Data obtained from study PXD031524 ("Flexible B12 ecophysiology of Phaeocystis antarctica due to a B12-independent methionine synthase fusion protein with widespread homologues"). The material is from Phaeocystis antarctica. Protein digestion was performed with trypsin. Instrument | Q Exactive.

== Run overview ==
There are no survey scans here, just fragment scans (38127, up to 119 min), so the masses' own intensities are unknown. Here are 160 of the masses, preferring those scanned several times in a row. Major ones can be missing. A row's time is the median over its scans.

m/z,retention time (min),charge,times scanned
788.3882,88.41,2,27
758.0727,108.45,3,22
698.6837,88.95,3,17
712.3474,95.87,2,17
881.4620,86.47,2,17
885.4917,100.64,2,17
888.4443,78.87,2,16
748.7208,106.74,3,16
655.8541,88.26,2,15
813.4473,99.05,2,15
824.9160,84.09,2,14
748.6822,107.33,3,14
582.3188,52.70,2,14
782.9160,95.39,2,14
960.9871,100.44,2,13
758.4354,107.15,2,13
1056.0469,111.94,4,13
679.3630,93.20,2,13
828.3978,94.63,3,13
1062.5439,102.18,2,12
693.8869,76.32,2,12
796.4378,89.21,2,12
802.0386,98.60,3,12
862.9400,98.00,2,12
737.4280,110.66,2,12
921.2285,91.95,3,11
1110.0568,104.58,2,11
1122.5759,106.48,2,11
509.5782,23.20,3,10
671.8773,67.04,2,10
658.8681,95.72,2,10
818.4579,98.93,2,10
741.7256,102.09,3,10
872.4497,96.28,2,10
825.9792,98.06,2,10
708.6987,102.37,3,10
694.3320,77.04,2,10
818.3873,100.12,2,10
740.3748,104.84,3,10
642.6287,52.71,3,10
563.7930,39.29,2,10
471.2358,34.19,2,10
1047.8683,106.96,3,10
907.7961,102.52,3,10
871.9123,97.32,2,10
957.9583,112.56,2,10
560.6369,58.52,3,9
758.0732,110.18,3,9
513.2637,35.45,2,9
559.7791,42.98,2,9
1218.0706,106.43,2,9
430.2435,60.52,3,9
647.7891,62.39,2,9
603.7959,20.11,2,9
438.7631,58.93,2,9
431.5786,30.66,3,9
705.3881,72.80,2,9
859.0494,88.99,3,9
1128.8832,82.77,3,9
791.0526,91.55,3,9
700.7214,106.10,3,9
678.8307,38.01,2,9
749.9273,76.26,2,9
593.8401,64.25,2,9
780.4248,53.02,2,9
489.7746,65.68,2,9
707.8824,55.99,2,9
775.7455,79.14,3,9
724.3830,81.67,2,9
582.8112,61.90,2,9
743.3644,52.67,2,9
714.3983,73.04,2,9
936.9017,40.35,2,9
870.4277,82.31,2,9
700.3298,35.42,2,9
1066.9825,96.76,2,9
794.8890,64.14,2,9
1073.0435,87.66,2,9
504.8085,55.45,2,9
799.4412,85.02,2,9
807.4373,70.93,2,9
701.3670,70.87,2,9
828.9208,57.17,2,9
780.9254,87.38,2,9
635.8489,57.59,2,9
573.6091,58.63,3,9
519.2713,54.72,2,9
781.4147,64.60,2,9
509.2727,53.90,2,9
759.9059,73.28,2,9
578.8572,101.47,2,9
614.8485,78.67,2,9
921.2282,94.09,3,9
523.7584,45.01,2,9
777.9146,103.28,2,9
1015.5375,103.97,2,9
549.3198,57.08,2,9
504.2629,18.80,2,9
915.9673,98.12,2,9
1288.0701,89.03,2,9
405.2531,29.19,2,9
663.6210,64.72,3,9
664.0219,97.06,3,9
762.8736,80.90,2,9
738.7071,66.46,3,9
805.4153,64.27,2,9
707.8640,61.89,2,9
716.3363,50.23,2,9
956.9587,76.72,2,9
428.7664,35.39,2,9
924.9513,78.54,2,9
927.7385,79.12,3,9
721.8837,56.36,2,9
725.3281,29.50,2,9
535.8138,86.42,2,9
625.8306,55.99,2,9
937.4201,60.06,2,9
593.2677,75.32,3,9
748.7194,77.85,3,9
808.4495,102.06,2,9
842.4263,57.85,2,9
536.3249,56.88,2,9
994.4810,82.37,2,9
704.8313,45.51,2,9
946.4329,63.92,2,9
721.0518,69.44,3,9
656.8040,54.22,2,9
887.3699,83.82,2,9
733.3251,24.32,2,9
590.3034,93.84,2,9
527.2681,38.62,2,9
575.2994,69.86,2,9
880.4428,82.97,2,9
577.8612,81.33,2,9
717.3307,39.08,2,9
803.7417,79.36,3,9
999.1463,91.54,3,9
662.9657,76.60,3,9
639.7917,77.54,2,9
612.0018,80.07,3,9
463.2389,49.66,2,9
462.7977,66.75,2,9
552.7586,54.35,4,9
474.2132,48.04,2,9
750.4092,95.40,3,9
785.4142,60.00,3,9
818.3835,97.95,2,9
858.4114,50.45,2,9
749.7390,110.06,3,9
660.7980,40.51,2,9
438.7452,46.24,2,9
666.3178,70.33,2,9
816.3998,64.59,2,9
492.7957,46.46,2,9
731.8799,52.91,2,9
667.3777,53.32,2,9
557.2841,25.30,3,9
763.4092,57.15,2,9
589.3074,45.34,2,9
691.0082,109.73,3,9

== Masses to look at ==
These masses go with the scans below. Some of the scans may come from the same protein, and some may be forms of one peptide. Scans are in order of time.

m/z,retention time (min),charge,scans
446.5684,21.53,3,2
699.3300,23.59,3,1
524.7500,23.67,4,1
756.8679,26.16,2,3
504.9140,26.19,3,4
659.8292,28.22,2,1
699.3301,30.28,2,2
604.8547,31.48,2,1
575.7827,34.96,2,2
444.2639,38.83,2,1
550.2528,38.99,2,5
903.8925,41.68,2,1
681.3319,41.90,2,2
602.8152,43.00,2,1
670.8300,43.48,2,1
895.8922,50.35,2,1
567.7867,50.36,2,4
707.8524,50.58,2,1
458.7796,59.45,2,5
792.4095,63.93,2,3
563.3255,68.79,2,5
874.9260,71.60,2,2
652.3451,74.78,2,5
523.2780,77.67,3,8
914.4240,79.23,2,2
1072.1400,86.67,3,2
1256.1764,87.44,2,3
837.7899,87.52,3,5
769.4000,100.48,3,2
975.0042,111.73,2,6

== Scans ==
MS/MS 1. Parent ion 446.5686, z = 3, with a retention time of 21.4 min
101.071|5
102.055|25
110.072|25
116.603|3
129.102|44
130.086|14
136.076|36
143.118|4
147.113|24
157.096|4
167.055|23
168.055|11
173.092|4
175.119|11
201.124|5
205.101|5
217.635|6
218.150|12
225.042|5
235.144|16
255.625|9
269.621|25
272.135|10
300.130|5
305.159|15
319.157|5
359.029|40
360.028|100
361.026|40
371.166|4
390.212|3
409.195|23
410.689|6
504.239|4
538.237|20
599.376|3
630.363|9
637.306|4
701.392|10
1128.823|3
Best hit: DRHEVAGQNLAK (confidence 0.99)
Protein: cGMP-dependent protein kinase (PANT1444_LOCUS8596, A0A7S0HLR9)
Annotation: {"imm Q": 101.071, "imm E": 102.055, "imm H": 110.072, "y1-H2O": 129.102, "y1-NH3": 130.086, "y1": 147.113, "y2-NH3": 201.124, "b3++": 205.101, "y2": 218.150, "b4++": 269.621, "b2": 272.135, "int(GQN)": 300.130, "b5++": 319.157, "int(AGQN)": 371.166, "b3": 409.195, "b9++": 504.239, "b4": 538.237, "y6": 630.363, "b5": 637.306, "y7": 701.392}

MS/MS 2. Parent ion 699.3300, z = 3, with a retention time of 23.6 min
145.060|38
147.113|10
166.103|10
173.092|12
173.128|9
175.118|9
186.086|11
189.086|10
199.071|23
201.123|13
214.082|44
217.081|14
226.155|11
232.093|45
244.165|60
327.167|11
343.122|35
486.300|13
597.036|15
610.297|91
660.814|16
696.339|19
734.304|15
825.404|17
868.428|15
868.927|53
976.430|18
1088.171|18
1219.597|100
Best hit: SGSESGSIATPDDDKYNKPK (confidence 0.90)
Protein: SLC41A/MgtE integral membrane domain-containing protein (PANT1444_LOCUS12293, A0A7S0HRR1)
Annotation: {"b2": 145.060, "y1": 147.113, "int(AT)": 173.092, "int(SI-CO)": 173.128, "int(SE-CO)": 189.086, "int(SE-H2O)": 199.071, "int(SI)": 201.123, "b3-H2O": 214.082, "int(SE)": 217.081, "y2-H2O": 226.155, "b3": 232.093, "y2": 244.165, "b4-H2O": 343.122, "y4": 486.300, "y10++": 610.297, "y11++": 660.814, "y12++": 696.339, "y16++": 868.428, "y10": 1219.597}

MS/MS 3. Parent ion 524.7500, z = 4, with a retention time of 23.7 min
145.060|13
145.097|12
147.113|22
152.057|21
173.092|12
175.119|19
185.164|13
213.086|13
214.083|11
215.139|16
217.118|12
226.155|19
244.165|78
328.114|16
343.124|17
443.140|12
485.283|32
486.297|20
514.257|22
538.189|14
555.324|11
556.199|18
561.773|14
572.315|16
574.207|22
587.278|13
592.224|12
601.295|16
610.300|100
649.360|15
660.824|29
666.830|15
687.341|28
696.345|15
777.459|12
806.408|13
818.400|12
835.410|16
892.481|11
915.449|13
Same neutral mass as scan 2, in a different charge state and at about the same time. Recurring here: that scan's b2, y1, y2, y4, y10++, y11++ and y12++.
Best hit: SGSESGSIATPDDDKYNKPK (confidence 0.99)
Protein: SLC41A/MgtE integral membrane domain-containing protein (PANT1444_LOCUS12293, A0A7S0HRR1)
Annotation: {"b2": 145.060, "int(AT-CO)": 145.097, "y1": 147.113, "int(AT)": 173.092, "int(PD)": 213.086, "b3-H2O": 214.083, "y2-H2O": 226.155, "y2": 244.165, "int(PDD)": 328.114, "b4-H2O": 343.124, "int(PDDD)": 443.140, "y4": 486.297, "y9++": 561.773, "b7-H2O": 574.207, "b7": 592.224, "y10-H2O++": 601.295, "y10++": 610.300, "y5": 649.360, "y11++": 660.824, "y12-H2O++": 687.341, "y12++": 696.345, "y6": 777.459, "y7": 892.481}

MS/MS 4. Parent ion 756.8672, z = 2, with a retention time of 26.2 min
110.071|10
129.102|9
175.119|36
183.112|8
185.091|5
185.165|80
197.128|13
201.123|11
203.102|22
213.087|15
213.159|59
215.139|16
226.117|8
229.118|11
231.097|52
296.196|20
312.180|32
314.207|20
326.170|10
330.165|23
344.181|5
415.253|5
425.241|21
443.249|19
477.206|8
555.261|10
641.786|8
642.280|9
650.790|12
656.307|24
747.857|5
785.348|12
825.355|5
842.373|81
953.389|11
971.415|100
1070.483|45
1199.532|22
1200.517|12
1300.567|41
Best hit: VLTEVEGETNEHR (confidence 0.99)
Protein: Clathrin heavy chain (PANT1444_LOCUS15705, A0A7S0HVD5)
Annotation: {"imm H": 110.071, "y1": 175.119, "a2": 185.165, "int(LT-H2O)": 197.128, "int(EV-CO)": 201.123, "int(TE-CO)": 203.102, "int(TE-H2O)": 213.087, "b2": 213.159, "int(LT)": 215.139, "int(EV)": 229.118, "int(TE)": 231.097, "b3-H2O": 296.196, "y2": 312.180, "b3": 314.207, "int(LTE-H2O)": 326.170, "int(TEV)": 330.165, "int(LTE)": 344.181, "a4": 415.253, "b4-H2O": 425.241, "b4": 443.249, "y8-H2O++": 477.206, "y4": 555.261, "y11-H2O++": 641.786, "y11-NH3++": 642.280, "y11++": 650.790, "y5": 656.307, "parent-H2O++": 747.857, "y6": 785.348, "y7-NH3": 825.355, "y7": 842.373, "y8": 971.415, "y9": 1070.483, "y10": 1199.532, "y11": 1300.567}

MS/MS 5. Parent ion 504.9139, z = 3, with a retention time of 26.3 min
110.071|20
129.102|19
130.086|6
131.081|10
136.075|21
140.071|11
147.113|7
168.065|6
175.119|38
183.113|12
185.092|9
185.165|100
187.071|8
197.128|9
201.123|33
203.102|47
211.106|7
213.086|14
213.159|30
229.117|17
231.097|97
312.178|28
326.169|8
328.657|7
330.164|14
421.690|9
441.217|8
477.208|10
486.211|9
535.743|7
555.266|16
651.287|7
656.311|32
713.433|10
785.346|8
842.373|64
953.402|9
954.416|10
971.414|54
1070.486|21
The same neutral mass as scan 4, at another charge and at about the same time. The peaks in common include scan 4's y1, y2, y4, y5, y6, y7, y8 and y9.
Best hit: VLTEVEGETNEHR (confidence 0.99)
Protein: Clathrin heavy chain (PANT1444_LOCUS15705, A0A7S0HVD5)
Annotation: {"imm H": 110.071, "y1": 175.119, "a2": 185.165, "int(EG)": 187.071, "int(EV-CO)": 201.123, "int(TE-CO)": 203.102, "int(EV-H2O)": 211.106, "int(TE-H2O)": 213.086, "b2": 213.159, "int(EV)": 229.117, "int(TE)": 231.097, "y2": 312.178, "y5++": 328.657, "int(TEV)": 330.164, "y7++": 421.690, "y3": 441.217, "y8-H2O++": 477.208, "y8++": 486.211, "y9++": 535.743, "y4": 555.266, "y5": 656.311, "y6": 785.346, "y7": 842.373, "y8-H2O": 953.402, "y8": 971.414, "y9": 1070.486}

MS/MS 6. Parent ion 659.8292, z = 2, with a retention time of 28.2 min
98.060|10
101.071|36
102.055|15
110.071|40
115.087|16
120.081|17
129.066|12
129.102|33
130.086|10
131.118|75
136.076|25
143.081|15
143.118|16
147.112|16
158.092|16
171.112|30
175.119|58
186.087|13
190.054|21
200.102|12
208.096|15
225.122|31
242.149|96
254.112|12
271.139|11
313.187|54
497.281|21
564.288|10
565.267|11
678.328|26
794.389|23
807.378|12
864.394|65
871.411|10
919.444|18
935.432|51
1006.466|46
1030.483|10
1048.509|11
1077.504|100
Best hit: LQAAAGENGNAFR (confidence 0.99)
Protein: cGMP-dependent protein kinase (PANT1444_LOCUS8596, A0A7S0HLR9)
Annotation: {"imm Q": 101.071, "imm E": 102.055, "int(AA-CO)": 115.087, "imm F": 120.081, "int(AG)": 129.066, "int(AA)": 143.081, "y1-NH3": 158.092, "y1": 175.119, "int(NA)": 186.087, "int(QA)": 200.102, "b2-NH3": 225.122, "b2": 242.149, "int(QAA)": 271.139, "b3": 313.187, "y5": 564.288, "y6": 678.328, "y7": 807.378, "y8": 864.394, "y9": 935.432, "y10": 1006.466, "y11": 1077.504}

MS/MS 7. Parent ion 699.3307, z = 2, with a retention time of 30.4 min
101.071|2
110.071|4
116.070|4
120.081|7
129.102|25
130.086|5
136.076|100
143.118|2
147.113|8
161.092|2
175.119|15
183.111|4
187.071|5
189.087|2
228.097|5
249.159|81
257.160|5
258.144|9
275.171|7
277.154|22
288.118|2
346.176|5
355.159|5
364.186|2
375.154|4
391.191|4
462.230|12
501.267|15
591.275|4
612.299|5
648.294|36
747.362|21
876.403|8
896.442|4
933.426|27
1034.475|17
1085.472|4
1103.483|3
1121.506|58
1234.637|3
Best hit: YLSTGEVGEASER (confidence 0.99)
Protein: Myosin motor domain-containing protein (PANT1444_LOCUS8416, A0A7S0HLT6)
Annotation: {"imm Y": 136.076, "int(ST-CO)": 161.092, "y1": 175.119, "int(GE)": 187.071, "int(ST)": 189.087, "a2": 249.159, "b2": 277.154, "int(TGE)": 288.118, "b3-H2O": 346.176, "b3": 364.186, "y3": 391.191, "y4": 462.230, "y5": 591.275, "y6": 648.294, "y7": 747.362, "y8": 876.403, "y9": 933.426, "y10": 1034.475, "y11": 1121.506}

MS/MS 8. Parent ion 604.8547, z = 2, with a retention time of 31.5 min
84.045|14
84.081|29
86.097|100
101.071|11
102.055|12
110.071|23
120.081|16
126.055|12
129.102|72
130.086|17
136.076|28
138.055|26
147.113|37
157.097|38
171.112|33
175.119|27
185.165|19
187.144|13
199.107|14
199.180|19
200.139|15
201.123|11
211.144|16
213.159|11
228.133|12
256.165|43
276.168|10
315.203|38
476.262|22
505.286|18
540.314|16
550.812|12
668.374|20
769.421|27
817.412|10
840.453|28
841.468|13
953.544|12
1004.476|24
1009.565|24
Best hit: GVVLATGAGPAPAK (confidence 0.99)
Protein: FAD/NAD(P)-binding domain-containing protein (PANT1444_LOCUS51, A0A7S0H862)
Annotation: {"imm K-NH3": 84.081, "imm L/I": 86.097, "a2": 129.102, "y1-NH3": 130.086, "y1": 147.113, "b2": 157.097, "int(VL-CO)": 185.165, "y2-H2O": 200.139, "y2-NH3": 201.123, "int(VL)": 213.159, "b3": 256.165, "y3": 315.203, "y6": 540.314, "y8": 668.374, "y9": 769.421, "y10": 840.453, "y11": 953.544}

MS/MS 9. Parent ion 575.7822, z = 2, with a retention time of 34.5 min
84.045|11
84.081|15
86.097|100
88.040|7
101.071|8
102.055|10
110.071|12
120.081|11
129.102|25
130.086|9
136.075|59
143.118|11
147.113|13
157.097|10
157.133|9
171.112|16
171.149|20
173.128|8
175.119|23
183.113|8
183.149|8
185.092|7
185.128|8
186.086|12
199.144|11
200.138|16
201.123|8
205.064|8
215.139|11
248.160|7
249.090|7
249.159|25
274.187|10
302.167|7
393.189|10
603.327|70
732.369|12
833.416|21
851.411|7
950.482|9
Best hit: LGM[+15.9949]TEPISMR (confidence 0.99)
Protein: Uncharacterized protein (PANT1444_LOCUS3472, A0A7S0E3T2)
Annotation: {"imm E-H2O": 84.045, "imm L/I": 86.097, "imm E": 102.055, "a2": 143.118, "b2": 171.112, "int(IS-CO)": 173.128, "y1": 175.119, "int(IS-H2O)": 183.113, "int(IS)": 201.123, "int(GM[+15.9949])": 205.064, "int(M[+15.9949]T)": 249.090, "y5++": 302.167, "y3": 393.189, "y5": 603.327, "y6": 732.369, "y7": 833.416}

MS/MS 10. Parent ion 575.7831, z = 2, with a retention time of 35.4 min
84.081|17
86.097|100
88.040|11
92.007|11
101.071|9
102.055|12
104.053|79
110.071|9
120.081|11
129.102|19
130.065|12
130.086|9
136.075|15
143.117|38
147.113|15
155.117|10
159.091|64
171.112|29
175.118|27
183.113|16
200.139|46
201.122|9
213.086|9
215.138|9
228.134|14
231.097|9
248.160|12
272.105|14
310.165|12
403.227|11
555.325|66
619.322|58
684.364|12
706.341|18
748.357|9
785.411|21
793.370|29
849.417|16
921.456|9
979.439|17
Best hit: LGMTEPISM[+15.9949]R (confidence 0.99)
Protein: Uncharacterized protein (PANT1444_LOCUS3472, A0A7S0E3T2)
Annotation: {"imm L/I": 86.097, "imm E": 102.055, "imm M": 104.053, "a2": 143.117, "b2": 171.112, "y1": 175.118, "int(IS-H2O)": 183.113, "int(IS)": 201.122, "int(TE-H2O)": 213.086, "int(TE)": 231.097, "y5++": 310.165, "y5-CH4SO": 555.325, "y5": 619.322, "y6-CH4SO": 684.364, "y6": 748.357, "y7-CH4SO": 785.411, "y7": 849.417}

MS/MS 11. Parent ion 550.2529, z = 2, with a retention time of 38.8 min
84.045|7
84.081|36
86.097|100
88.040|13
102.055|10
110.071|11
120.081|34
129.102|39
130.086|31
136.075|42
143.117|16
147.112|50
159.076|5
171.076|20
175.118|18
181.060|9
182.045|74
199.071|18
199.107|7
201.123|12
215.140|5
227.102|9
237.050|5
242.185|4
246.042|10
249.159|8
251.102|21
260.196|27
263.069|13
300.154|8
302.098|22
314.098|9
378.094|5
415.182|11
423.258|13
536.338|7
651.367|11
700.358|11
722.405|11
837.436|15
Best hit: DM[+15.9949]DADLYLK (confidence 0.99)
Protein: Uncharacterized protein (PANT1444_LOCUS3472, A0A7S0E3T2)
Annotation: {"imm K-NH3": 84.081, "imm L/I": 86.097, "a1": 88.040, "y1-H2O": 129.102, "y1-NH3": 130.086, "imm Y": 136.075, "y1": 147.112, "b2-CH4SO": 199.071, "y2-H2O": 242.185, "y2": 260.196, "b2": 263.069, "int(ADL)": 300.154, "int(DAD)": 302.098, "b3-CH4SO": 314.098, "b3": 378.094, "int(DADL)": 415.182, "y3": 423.258, "y4": 536.338, "y5": 651.367, "y6": 722.405, "y7": 837.436}

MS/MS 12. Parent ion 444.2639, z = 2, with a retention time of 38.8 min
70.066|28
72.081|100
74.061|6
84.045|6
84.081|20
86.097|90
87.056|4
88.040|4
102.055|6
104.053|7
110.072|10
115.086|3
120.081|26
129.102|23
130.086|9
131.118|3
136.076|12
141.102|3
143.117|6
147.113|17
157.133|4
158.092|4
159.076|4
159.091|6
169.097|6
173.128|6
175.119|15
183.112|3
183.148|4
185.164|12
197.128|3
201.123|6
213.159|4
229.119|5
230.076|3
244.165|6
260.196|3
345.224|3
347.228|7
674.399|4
Best hit: VNDLVSLK (confidence 0.95)
Protein: Myosin motor domain-containing protein (PANT1444_LOCUS8416, A0A7S0HLT6)
Annotation: {"imm V": 72.081, "imm K-NH3": 84.081, "imm L/I": 86.097, "imm N": 87.056, "imm D": 88.040, "y1-H2O": 129.102, "y1-NH3": 130.086, "y1": 147.113, "int(SL-CO)": 173.128, "int(SL-H2O)": 183.112, "int(LV-CO)": 185.164, "int(SL)": 201.123, "int(LV)": 213.159, "int(DL)": 229.119, "int(ND)": 230.076, "y2": 260.196, "y3": 347.228, "y6": 674.399}

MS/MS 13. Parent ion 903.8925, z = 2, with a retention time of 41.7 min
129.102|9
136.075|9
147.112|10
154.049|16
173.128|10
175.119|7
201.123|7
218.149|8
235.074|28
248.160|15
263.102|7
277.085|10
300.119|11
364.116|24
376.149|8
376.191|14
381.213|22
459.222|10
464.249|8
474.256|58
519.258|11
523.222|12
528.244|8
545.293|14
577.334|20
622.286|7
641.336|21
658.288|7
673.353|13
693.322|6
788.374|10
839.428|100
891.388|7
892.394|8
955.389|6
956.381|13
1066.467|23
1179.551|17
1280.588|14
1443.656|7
Best hit: SM[+15.9949]EYTLYDDGAAPETK (confidence 0.99)
Protein: Myosin motor domain-containing protein (PANT1444_LOCUS8416, A0A7S0HLT6)
Annotation: {"y1-H2O": 129.102, "imm Y": 136.075, "y1": 147.112, "b2": 235.074, "y2": 248.160, "b3-CH4SO": 300.119, "b3": 364.116, "y4": 474.256, "y5": 545.293, "y7": 673.353, "y8": 788.374, "y10": 1066.467, "y11": 1179.551, "y12": 1280.588, "y13": 1443.656}

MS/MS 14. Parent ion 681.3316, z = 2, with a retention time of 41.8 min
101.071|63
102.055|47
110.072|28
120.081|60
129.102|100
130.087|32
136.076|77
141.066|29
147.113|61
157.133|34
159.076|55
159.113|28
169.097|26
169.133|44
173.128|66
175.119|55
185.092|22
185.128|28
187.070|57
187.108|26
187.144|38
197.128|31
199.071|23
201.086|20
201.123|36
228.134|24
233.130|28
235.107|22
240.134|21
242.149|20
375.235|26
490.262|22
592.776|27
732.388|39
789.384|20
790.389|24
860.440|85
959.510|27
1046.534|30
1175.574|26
Best hit: GEESVQELDLSR (confidence 0.99)
Protein: FHA domain-containing protein (PANT1444_LOCUS1721, A0A7S0HCU6)
Annotation: {"imm Q": 101.071, "imm E": 102.055, "a2": 159.076, "y1": 175.119, "b2": 187.070, "y3": 375.235, "y4": 490.262, "y6": 732.388, "y7": 860.440, "y8": 959.510, "y9": 1046.534, "y10": 1175.574}

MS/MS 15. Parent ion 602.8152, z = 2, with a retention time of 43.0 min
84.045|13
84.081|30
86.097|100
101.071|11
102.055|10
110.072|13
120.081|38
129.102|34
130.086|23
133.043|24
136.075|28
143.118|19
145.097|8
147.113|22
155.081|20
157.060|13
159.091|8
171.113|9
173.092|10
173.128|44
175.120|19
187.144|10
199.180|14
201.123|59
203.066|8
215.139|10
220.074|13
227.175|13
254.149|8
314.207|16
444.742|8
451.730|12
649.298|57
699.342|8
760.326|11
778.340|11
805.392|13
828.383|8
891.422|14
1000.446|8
Best hit: SLLLEPAC[+57.0215]SSK (confidence 0.99)
Protein: Myosin motor domain-containing protein (PANT1444_LOCUS8416, A0A7S0HLT6)
Annotation: {"imm E-H2O": 84.045, "imm K-NH3": 84.081, "imm L/I": 86.097, "imm E": 102.055, "y1-H2O": 129.102, "y1-NH3": 130.086, "imm C(cam)": 133.043, "y1": 147.113, "a2": 173.128, "int(LL-CO)": 199.180, "b2": 201.123, "int(LL)": 227.175, "b3": 314.207, "y6": 649.298, "y7-H2O": 760.326, "y7": 778.340, "y8": 891.422}

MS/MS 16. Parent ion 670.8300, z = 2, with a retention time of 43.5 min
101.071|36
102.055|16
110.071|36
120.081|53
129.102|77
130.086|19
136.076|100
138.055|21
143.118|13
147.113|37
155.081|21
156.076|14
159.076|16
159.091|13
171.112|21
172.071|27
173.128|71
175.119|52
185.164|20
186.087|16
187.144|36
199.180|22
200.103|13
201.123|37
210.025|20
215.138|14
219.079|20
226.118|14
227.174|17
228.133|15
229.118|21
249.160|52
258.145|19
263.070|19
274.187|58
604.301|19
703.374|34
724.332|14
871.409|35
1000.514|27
Best hit: YLDM[+15.9949]VVNTDVR (confidence 0.90)
Protein: Lysine--tRNA ligase (PANT1444_LOCUS15508, A0A7S0F4F7)
Annotation: {"imm Y": 136.076, "y1": 175.119, "a2": 249.160, "y2": 274.187, "y5": 604.301, "y6": 703.374}

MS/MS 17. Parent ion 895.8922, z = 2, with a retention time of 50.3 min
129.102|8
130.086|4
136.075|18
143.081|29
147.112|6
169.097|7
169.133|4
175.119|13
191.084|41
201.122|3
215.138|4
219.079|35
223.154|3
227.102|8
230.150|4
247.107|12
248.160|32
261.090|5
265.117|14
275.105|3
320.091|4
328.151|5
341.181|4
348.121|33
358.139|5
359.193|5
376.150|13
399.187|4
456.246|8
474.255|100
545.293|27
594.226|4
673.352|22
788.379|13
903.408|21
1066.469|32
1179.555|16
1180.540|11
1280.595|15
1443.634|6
Against scan 13, this peptide measures about 16.00 Da lighter. The peaks in common include scan 13's y2, y4, y5, y7, y8, y10, y11 and y12. Shifted by that mass: scan 13's b2 to 219.079, b3 to 348.121.
Best hit: SMEYTLYDDGAAPETK (confidence 0.99)
Protein: Myosin motor domain-containing protein (PANT1444_LOCUS8416, A0A7S0HLT6)
Annotation: {"y1-H2O": 129.102, "y1-NH3": 130.086, "imm Y": 136.075, "int(AA)": 143.081, "y1": 147.112, "int(AP)": 169.097, "a2": 191.084, "int(TL)": 215.138, "b2": 219.079, "int(PE)": 227.102, "y2-H2O": 230.150, "int(YT-H2O)": 247.107, "y2": 248.160, "int(ME)": 261.090, "int(YT)": 265.117, "int(PET)": 328.151, "b3": 348.121, "y3-H2O": 359.193, "int(APET)": 399.187, "y4-H2O": 456.246, "y4": 474.255, "y5": 545.293, "b5-H2O": 594.226, "y7": 673.352, "y8": 788.379, "y9": 903.408, "y10": 1066.469, "y11": 1179.555, "y12": 1280.595}

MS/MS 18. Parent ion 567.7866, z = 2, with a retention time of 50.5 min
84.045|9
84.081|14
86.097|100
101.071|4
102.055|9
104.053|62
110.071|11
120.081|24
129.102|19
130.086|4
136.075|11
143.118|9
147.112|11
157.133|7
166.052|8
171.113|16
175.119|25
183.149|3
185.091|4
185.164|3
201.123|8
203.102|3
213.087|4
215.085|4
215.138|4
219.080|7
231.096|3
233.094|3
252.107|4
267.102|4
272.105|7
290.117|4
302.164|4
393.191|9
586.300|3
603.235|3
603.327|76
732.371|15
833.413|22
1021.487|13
Against scan 9, the neutral mass is about 15.99 Da lighter. The peaks in common include that scan's b2, y1, y3, y5, y5++, y6 and y7.
Best hit: LGMTEPISMR (confidence 0.99)
Protein: Uncharacterized protein (PANT1444_LOCUS3472, A0A7S0E3T2)
Annotation: {"imm E-H2O": 84.045, "imm L/I": 86.097, "imm E": 102.055, "imm M": 104.053, "a2": 143.118, "b2": 171.113, "y1": 175.119, "int(IS)": 201.123, "int(TE-CO)": 203.102, "int(TE-H2O)": 213.087, "int(MT-H2O)": 215.085, "int(SM)": 219.080, "int(TE)": 231.096, "int(MT)": 233.094, "int(GMT-H2O)": 272.105, "int(GMT)": 290.117, "y5++": 302.164, "y3": 393.191, "y5-NH3": 586.300, "y5": 603.327, "y6": 732.371, "y7": 833.413, "y9": 1021.487}

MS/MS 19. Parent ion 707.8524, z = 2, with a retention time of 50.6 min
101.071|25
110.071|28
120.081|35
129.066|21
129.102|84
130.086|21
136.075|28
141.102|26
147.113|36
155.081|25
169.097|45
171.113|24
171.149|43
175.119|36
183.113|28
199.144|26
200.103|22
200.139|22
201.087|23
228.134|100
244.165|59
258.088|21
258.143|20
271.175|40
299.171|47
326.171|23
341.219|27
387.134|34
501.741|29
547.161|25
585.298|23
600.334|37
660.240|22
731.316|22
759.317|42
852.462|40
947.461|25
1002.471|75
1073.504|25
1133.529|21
Best hit: APLDASSLPMGEAR (confidence 0.90)
Protein: cGMP-dependent protein kinase (PANT1444_LOCUS8596, A0A7S0HLR9)
Annotation: {"a2": 141.102, "b2": 169.097, "y1": 175.119, "y9": 947.461, "y11": 1133.529}
Likely interfering peptide: AGVIAPC[+57.0215]EC[+57.0215]IVPK/2 at m/z 707.36, with b2 129.066, y1 147.113, b3 228.134, y2 244.165, b4 341.219, y8 1002.471, y9 1073.504

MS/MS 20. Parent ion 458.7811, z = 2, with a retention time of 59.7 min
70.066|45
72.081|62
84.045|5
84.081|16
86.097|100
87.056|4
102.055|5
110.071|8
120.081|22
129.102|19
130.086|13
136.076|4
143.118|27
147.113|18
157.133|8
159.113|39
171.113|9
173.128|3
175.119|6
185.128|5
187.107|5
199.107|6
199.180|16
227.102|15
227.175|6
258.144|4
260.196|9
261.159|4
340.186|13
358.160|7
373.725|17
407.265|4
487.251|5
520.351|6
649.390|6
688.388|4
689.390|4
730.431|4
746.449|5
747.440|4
Best hit: unassigned

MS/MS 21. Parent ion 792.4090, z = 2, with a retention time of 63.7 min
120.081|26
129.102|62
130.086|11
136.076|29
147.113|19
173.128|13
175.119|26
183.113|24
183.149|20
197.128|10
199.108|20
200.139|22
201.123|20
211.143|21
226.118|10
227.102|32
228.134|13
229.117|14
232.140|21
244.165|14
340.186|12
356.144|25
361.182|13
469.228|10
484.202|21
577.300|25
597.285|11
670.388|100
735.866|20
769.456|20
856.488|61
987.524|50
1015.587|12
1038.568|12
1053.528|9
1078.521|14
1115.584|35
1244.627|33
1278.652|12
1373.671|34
Best hit: IKFEQTM[+15.9949]LPAFDK (confidence 0.90)
Protein: Uncharacterized protein (PANT1444_LOCUS3472, A0A7S0E3T2)
Annotation: {"imm F": 120.081, "y1-H2O": 129.102, "y1-NH3": 130.086, "y1": 147.113, "y5": 577.300, "y12++": 735.866}

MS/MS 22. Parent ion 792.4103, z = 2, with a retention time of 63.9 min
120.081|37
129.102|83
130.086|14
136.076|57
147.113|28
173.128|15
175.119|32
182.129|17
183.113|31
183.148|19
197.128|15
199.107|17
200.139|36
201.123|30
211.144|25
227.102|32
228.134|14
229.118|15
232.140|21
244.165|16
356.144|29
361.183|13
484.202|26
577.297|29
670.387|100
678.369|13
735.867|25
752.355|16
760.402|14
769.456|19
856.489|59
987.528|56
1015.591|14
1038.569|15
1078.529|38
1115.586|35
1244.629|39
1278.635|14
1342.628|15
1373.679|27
Same precursor as scan 21 and at about the same time. Recurring here: scan 21's y1, y5 and y12++.
Best hit: IKFEQTM[+15.9949]LPAFDK (confidence 0.90)
Protein: Uncharacterized protein (PANT1444_LOCUS3472, A0A7S0E3T2)
Annotation: {"imm F": 120.081, "y1-H2O": 129.102, "y1-NH3": 130.086, "y1": 147.113, "y5": 577.297, "y12++": 735.867, "y11-CH4SO": 1278.635, "y11": 1342.628}

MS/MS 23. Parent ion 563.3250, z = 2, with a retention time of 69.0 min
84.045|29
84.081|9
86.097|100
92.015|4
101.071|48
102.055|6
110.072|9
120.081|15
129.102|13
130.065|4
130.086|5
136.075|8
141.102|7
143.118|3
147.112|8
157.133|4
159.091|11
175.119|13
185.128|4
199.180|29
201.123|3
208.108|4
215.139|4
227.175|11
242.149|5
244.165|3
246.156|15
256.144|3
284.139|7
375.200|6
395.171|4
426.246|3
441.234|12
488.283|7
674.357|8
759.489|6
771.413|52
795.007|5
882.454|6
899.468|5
Best hit: LLQPWLEAR (confidence 0.99)
Protein: Clathrin heavy chain (PANT1444_LOCUS15705, A0A7S0HVD5)
Annotation: {"imm E-H2O": 84.045, "imm L/I": 86.097, "imm Q": 101.071, "imm E": 102.055, "imm W": 159.091, "y1": 175.119, "a2": 199.180, "b2": 227.175, "int(LQ)": 242.149, "y2": 246.156, "int(PW-CO)": 256.144, "int(PW)": 284.139, "y3": 375.200, "y7-H2O++": 441.234, "y4": 488.283, "y5": 674.357, "y6": 771.413, "y7-NH3": 882.454, "y7": 899.468}

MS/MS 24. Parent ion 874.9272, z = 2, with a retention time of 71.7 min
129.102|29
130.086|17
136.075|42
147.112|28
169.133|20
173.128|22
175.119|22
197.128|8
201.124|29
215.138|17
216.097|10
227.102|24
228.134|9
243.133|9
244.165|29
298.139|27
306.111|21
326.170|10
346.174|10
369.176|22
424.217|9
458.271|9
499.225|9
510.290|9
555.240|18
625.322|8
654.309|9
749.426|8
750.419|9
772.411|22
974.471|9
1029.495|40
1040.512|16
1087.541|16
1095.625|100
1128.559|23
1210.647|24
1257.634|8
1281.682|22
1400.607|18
Best hit: TGM[+15.9949]WAVLNEEC[+57.0215]VVPK (confidence 0.90)
Protein: Myosin motor domain-containing protein (PANT1444_LOCUS8416, A0A7S0HLT6)
Annotation: {"y1-H2O": 129.102, "y1-NH3": 130.086, "y1": 147.112, "y2": 244.165, "b3": 306.111, "b5-CH4SO": 499.225, "y9": 1087.541}

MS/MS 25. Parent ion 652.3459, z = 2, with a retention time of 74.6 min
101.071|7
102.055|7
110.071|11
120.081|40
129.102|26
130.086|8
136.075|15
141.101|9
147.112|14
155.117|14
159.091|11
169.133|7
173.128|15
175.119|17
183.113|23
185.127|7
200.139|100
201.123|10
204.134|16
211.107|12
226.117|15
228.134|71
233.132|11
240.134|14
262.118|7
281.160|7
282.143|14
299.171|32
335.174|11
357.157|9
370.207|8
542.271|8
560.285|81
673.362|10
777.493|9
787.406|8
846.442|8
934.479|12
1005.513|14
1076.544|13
Best hit: NLAAFNLPGAMGK (confidence 0.99)
Protein: Uncharacterized protein (PANT1444_LOCUS3472, A0A7S0E3T2)
Annotation: {"imm F": 120.081, "y1-H2O": 129.102, "y1-NH3": 130.086, "y1": 147.112, "int(LA)": 185.127, "a2": 200.139, "y2": 204.134, "b2-NH3": 211.107, "int(PGA)": 226.117, "b2": 228.134, "int(FN)": 262.118, "b3-H2O": 281.160, "b3-NH3": 282.143, "b3": 299.171, "y3": 335.174, "int(PGAM)": 357.157, "b4": 370.207, "y6": 560.285, "y7": 673.362, "y8": 787.406, "y9": 934.479, "y10": 1005.513, "y11": 1076.544}

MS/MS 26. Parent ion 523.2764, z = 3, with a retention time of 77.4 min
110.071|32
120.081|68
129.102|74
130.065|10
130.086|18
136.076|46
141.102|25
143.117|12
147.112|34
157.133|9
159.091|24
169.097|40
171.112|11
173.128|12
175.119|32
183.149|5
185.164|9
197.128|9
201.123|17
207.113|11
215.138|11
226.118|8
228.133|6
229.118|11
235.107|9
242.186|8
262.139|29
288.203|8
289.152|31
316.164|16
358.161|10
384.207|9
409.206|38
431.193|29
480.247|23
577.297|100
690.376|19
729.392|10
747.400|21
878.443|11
Best hit: IKFEQTMLPAFDK (confidence 0.99)
Protein: Uncharacterized protein (PANT1444_LOCUS3472, A0A7S0E3T2)
Annotation: {"imm F": 120.081, "y1-H2O": 129.102, "y1-NH3": 130.086, "int(PA-CO)": 141.102, "y1": 147.112, "int(PA)": 169.097, "b2": 242.186, "y2": 262.139, "y5++": 289.152, "int(PAF)": 316.164, "y3": 409.206, "int(PAFD)": 431.193, "y4": 480.247, "y5": 577.297, "y6": 690.376, "b6-H2O": 729.392, "b6": 747.400, "b7": 878.443}

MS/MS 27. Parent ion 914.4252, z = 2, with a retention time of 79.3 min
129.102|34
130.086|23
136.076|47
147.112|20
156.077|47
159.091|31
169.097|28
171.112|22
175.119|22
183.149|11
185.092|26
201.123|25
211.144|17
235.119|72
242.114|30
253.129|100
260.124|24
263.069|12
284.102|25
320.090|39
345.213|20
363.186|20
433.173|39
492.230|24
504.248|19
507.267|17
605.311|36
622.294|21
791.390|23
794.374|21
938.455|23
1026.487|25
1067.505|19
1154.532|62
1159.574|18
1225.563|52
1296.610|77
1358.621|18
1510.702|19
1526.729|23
Best hit: WNPASNMYQLDFQGR picked at isotope +1 (confidence 0.80)
Protein: Myosin motor domain-containing protein (PANT1444_LOCUS8416, A0A7S0HLT6), if the peptide is right
Annotation: {"imm Y": 136.076, "imm W": 159.091, "y1": 175.119, "b2-NH3": 284.102, "y4": 507.267, "y5": 622.294, "y8": 1026.487, "y11": 1358.621, "y13": 1526.729}

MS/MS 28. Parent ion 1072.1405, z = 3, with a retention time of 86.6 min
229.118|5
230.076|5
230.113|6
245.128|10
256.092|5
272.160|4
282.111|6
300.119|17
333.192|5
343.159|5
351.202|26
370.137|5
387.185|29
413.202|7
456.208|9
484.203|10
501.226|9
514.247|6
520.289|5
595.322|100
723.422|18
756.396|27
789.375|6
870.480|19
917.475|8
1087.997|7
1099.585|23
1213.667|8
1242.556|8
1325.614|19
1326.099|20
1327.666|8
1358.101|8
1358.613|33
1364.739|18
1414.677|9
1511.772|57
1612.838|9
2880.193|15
Best hit: TGIDNPDSGM[+15.9949]GC[+57.0215]YAM[+15.9949]TPSDLTQFKPFFGK (confidence 0.90)
Protein: Uncharacterized protein (PANT1444_LOCUS3472, A0A7S0E3T2)
Annotation: {"int(ID)": 229.118, "int(DN)": 230.076, "int(TQ)": 230.113, "int(PF)": 245.128, "b3": 272.160, "int(PDS)": 300.119, "y3-H2O": 333.192, "int(IDN)": 343.159, "y3": 351.202, "b4": 387.185, "int(PSDL)": 413.202, "b5-NH3": 484.203, "b5": 501.226, "int(PSDLT)": 514.247, "int(FKPF)": 520.289, "y5": 595.322, "y6": 723.422, "y13++": 756.396, "y7": 870.480, "y9": 1099.585, "y22-H2O++": 1242.556, "y13": 1511.772, "y14": 1612.838}

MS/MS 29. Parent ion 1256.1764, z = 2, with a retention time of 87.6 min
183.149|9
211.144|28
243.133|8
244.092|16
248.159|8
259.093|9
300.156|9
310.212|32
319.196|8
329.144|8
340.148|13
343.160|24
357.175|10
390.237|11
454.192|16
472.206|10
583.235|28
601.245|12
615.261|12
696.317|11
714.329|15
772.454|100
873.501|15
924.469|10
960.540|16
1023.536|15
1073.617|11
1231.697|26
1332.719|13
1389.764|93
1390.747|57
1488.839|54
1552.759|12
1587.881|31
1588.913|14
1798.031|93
Best hit: EEVGGELPIVVGTGTISTPATIAATK (confidence 0.99)
Protein: 4-hydroxy-tetrahydrodipicolinate synthase (PANT1444_LOCUS12513, A0A7S0ES80)
Annotation: {"int(LP-CO)": 183.149, "int(LP)": 211.144, "int(EL)": 243.133, "int(GGE)": 244.092, "y2": 248.159, "b2": 259.093, "int(GEL)": 300.156, "int(PIV)": 310.212, "y3": 319.196, "b3-H2O": 340.148, "int(EVGG)": 343.160, "int(GGEL)": 357.175, "y4": 390.237, "b5-H2O": 454.192, "b5": 472.206, "b6-H2O": 583.235, "b6": 601.245, "b7-H2O": 696.317, "b7": 714.329, "y8": 772.454, "y9": 873.501, "b9": 924.469, "y10": 960.540, "b10": 1023.536, "y11": 1073.617, "y13": 1231.697, "y14": 1332.719, "y15": 1389.764, "y16": 1488.839, "y17": 1587.881, "y19": 1798.031}

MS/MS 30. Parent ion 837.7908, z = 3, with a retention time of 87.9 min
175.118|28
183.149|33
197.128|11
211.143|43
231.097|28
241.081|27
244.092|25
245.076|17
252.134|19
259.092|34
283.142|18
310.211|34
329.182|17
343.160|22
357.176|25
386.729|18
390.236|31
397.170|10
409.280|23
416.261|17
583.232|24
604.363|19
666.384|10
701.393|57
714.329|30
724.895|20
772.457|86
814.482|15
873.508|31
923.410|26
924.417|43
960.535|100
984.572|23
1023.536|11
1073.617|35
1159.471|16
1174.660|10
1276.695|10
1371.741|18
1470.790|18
The same neutral mass as scan 29, at another charge and at about the same time. Shared peaks include scan 29's b2, b7, b10, y4, y8, y9, y10 and y11.
Best hit: EEVGGELPIVVGTGTISTPATIAATK (confidence 0.90)
Protein: 4-hydroxy-tetrahydrodipicolinate synthase (PANT1444_LOCUS12513, A0A7S0ES80)
Annotation: {"int(LP-CO)": 183.149, "int(LP)": 211.143, "a2": 231.097, "b2-H2O": 241.081, "int(GGE)": 244.092, "b2": 259.092, "int(PIV)": 310.211, "int(EVGG)": 343.160, "int(GGEL)": 357.176, "y8++": 386.729, "y4": 390.236, "b4-H2O": 397.170, "int(PIVV)": 409.280, "b6-H2O": 583.232, "y6": 604.363, "b7": 714.329, "y8": 772.457, "y9": 873.508, "y10": 960.535, "b10": 1023.536, "y11": 1073.617, "y12": 1174.660, "y15-H2O": 1371.741, "y16-H2O": 1470.790}

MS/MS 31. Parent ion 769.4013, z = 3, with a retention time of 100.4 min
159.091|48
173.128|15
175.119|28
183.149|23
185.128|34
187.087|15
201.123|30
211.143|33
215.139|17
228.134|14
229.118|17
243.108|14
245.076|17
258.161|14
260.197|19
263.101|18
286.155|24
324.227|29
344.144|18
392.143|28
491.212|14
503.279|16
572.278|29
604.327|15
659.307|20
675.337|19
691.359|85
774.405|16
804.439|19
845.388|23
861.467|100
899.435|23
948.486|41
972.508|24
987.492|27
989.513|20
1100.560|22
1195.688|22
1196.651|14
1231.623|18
Best hit: ALFDEVVTSLNQQGISTNELK (confidence 0.99)
Protein: Myosin motor domain-containing protein (PANT1444_LOCUS8416, A0A7S0HLT6)
Annotation: {"b2": 185.128, "y2": 260.197, "int(DEV)": 344.144, "int(FDE)": 392.143, "int(FDEV)": 491.212, "y4": 503.279, "y5": 604.327, "b6": 675.337, "y6": 691.359, "b7": 774.405, "y7": 804.439, "y8": 861.467, "y9-NH3": 972.508, "y9": 989.513, "y10-NH3": 1100.560, "y11": 1231.623}

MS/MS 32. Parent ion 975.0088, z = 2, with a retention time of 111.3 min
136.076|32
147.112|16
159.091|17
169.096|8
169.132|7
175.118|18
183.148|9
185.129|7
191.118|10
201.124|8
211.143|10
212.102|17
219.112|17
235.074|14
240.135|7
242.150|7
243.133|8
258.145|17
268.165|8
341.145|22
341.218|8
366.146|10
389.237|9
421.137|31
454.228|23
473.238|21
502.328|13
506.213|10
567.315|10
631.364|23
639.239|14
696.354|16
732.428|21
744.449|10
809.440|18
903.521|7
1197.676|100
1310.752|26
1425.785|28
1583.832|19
Best hit: AFM[+15.9949]SADLPNELIELLEK (confidence 0.90)
Protein: Clathrin heavy chain (PANT1444_LOCUS15705, A0A7S0HVD5)
Annotation: {"y1": 147.112, "int(LP-CO)": 183.148, "a2": 191.118, "int(LP)": 211.143, "int(PN)": 212.102, "b2": 219.112, "int(M[+15.9949]S)": 235.074, "int(EL)": 243.133, "y2-H2O": 258.145, "int(PNE)": 341.145, "b3": 366.146, "y3": 389.237, "int(M[+15.9949]SAD)": 421.137, "int(LPNE)": 454.228, "y4": 502.328, "int(PNELI)": 567.315, "y5": 631.364, "b6": 639.239, "int(PNELIE)": 696.354, "y6": 744.449, "y10": 1197.676, "y11": 1310.752, "y12": 1425.785, "y14": 1583.832}

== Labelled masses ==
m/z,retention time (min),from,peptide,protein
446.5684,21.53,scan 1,DRHEVAGQNLAK,cGMP-dependent protein kinase (A0A7S0HLR9)
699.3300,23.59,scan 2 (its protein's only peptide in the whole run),SGSESGSIATPDDDKYNKPK,SLC41A/MgtE integral membrane domain-containing protein (A0A7S0HRR1) (rests on one peptide)
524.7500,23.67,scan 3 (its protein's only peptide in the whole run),SGSESGSIATPDDDKYNKPK,SLC41A/MgtE integral membrane domain-containing protein (A0A7S0HRR1) (rests on one peptide)
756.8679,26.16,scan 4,VLTEVEGETNEHR,Clathrin heavy chain (A0A7S0HVD5)
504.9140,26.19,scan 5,VLTEVEGETNEHR,Clathrin heavy chain (A0A7S0HVD5)
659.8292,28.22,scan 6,LQAAAGENGNAFR,cGMP-dependent protein kinase (A0A7S0HLR9)
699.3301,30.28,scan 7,YLSTGEVGEASER,Myosin motor domain-containing protein (A0A7S0HLT6)
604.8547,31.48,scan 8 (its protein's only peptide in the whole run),GVVLATGAGPAPAK,FAD/NAD(P)-binding domain-containing protein (A0A7S0H862) (rests on one peptide)
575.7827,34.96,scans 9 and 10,LGM[+15.9949]TEPISMR,Uncharacterized protein (A0A7S0E3T2)
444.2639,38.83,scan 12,VNDLVSLK,Myosin motor domain-containing protein (A0A7S0HLT6)
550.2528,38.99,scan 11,DM[+15.9949]DADLYLK,Uncharacterized protein (A0A7S0E3T2)
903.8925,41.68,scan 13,SM[+15.9949]EYTLYDDGAAPETK,Myosin motor domain-containing protein (A0A7S0HLT6)
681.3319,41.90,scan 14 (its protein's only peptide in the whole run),GEESVQELDLSR,FHA domain-containing protein (A0A7S0HCU6) (rests on one peptide)
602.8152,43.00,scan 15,SLLLEPAC[+57.0215]SSK,Myosin motor domain-containing protein (A0A7S0HLT6)
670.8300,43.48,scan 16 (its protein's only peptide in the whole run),YLDM[+15.9949]VVNTDVR,Lysine--tRNA ligase (A0A7S0F4F7) (rests on one peptide)
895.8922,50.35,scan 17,SMEYTLYDDGAAPETK,Myosin motor domain-containing protein (A0A7S0HLT6)
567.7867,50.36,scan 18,LGMTEPISMR,Uncharacterized protein (A0A7S0E3T2)
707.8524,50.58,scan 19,APLDASSLPMGEAR,cGMP-dependent protein kinase (A0A7S0HLR9)
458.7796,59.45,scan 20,unknown,-
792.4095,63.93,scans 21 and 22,IKFEQTM[+15.9949]LPAFDK,Uncharacterized protein (A0A7S0E3T2)
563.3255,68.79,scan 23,LLQPWLEAR,Clathrin heavy chain (A0A7S0HVD5)
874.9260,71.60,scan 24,TGM[+15.9949]WAVLNEEC[+57.0215]VVPK,Myosin motor domain-containing protein (A0A7S0HLT6)
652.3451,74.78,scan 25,NLAAFNLPGAMGK,Uncharacterized protein (A0A7S0E3T2)
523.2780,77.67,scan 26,IKFEQTMLPAFDK,Uncharacterized protein (A0A7S0E3T2)
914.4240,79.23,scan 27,WNPASNMYQLDFQGR picked at isotope +1 (uncertain),"Myosin motor domain-containing protein (A0A7S0HLT6), if the peptide is right"
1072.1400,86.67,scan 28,TGIDNPDSGM[+15.9949]GC[+57.0215]YAM[+15.9949]TPSDLTQFKPFFGK,Uncharacterized protein (A0A7S0E3T2)
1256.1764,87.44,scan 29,EEVGGELPIVVGTGTISTPATIAATK,4-hydroxy-tetrahydrodipicolinate synthase (A0A7S0ES80)
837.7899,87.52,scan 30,EEVGGELPIVVGTGTISTPATIAATK,4-hydroxy-tetrahydrodipicolinate synthase (A0A7S0ES80)
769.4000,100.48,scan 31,ALFDEVVTSLNQQGISTNELK,Myosin motor domain-containing protein (A0A7S0HLT6)
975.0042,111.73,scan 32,AFM[+15.9949]SADLPNELIELLEK,Clathrin heavy chain (A0A7S0HVD5)

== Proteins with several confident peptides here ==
- Scans 1, 6 and 19: 3 peptides of cGMP-dependent protein kinase (PANT1444_LOCUS8596, A0A7S0HLR9). These scans cover residues 311-323, 502-513 and 605-618 of its 1007 residues.
- Scans 4, 5, 23 and 32: 3 peptides of Clathrin heavy chain (PANT1444_LOCUS15705, A0A7S0HVD5). These scans cover residues 176-184, 278-290 and 317-333 of its 342 residues.
- Scans 7, 12, 13, 15, 17, 24 and 31: 6 peptides of Myosin motor domain-containing protein (PANT1444_LOCUS8416, A0A7S0HLT6). These scans cover residues 220-232, 237-257, 442-456, 1107-1117, 1194-1209 and 1271-1278 of its 1358 residues. Scan 27 may belong here too.
- Scans 9, 10, 11, 18, 21, 22, 25, 26 and 28: 5 peptides of Uncharacterized protein (PANT1444_LOCUS3472, A0A7S0E3T2). These scans cover residues 112-140, 176-185, 191-203, 207-219 and 264-272 of its 331 residues.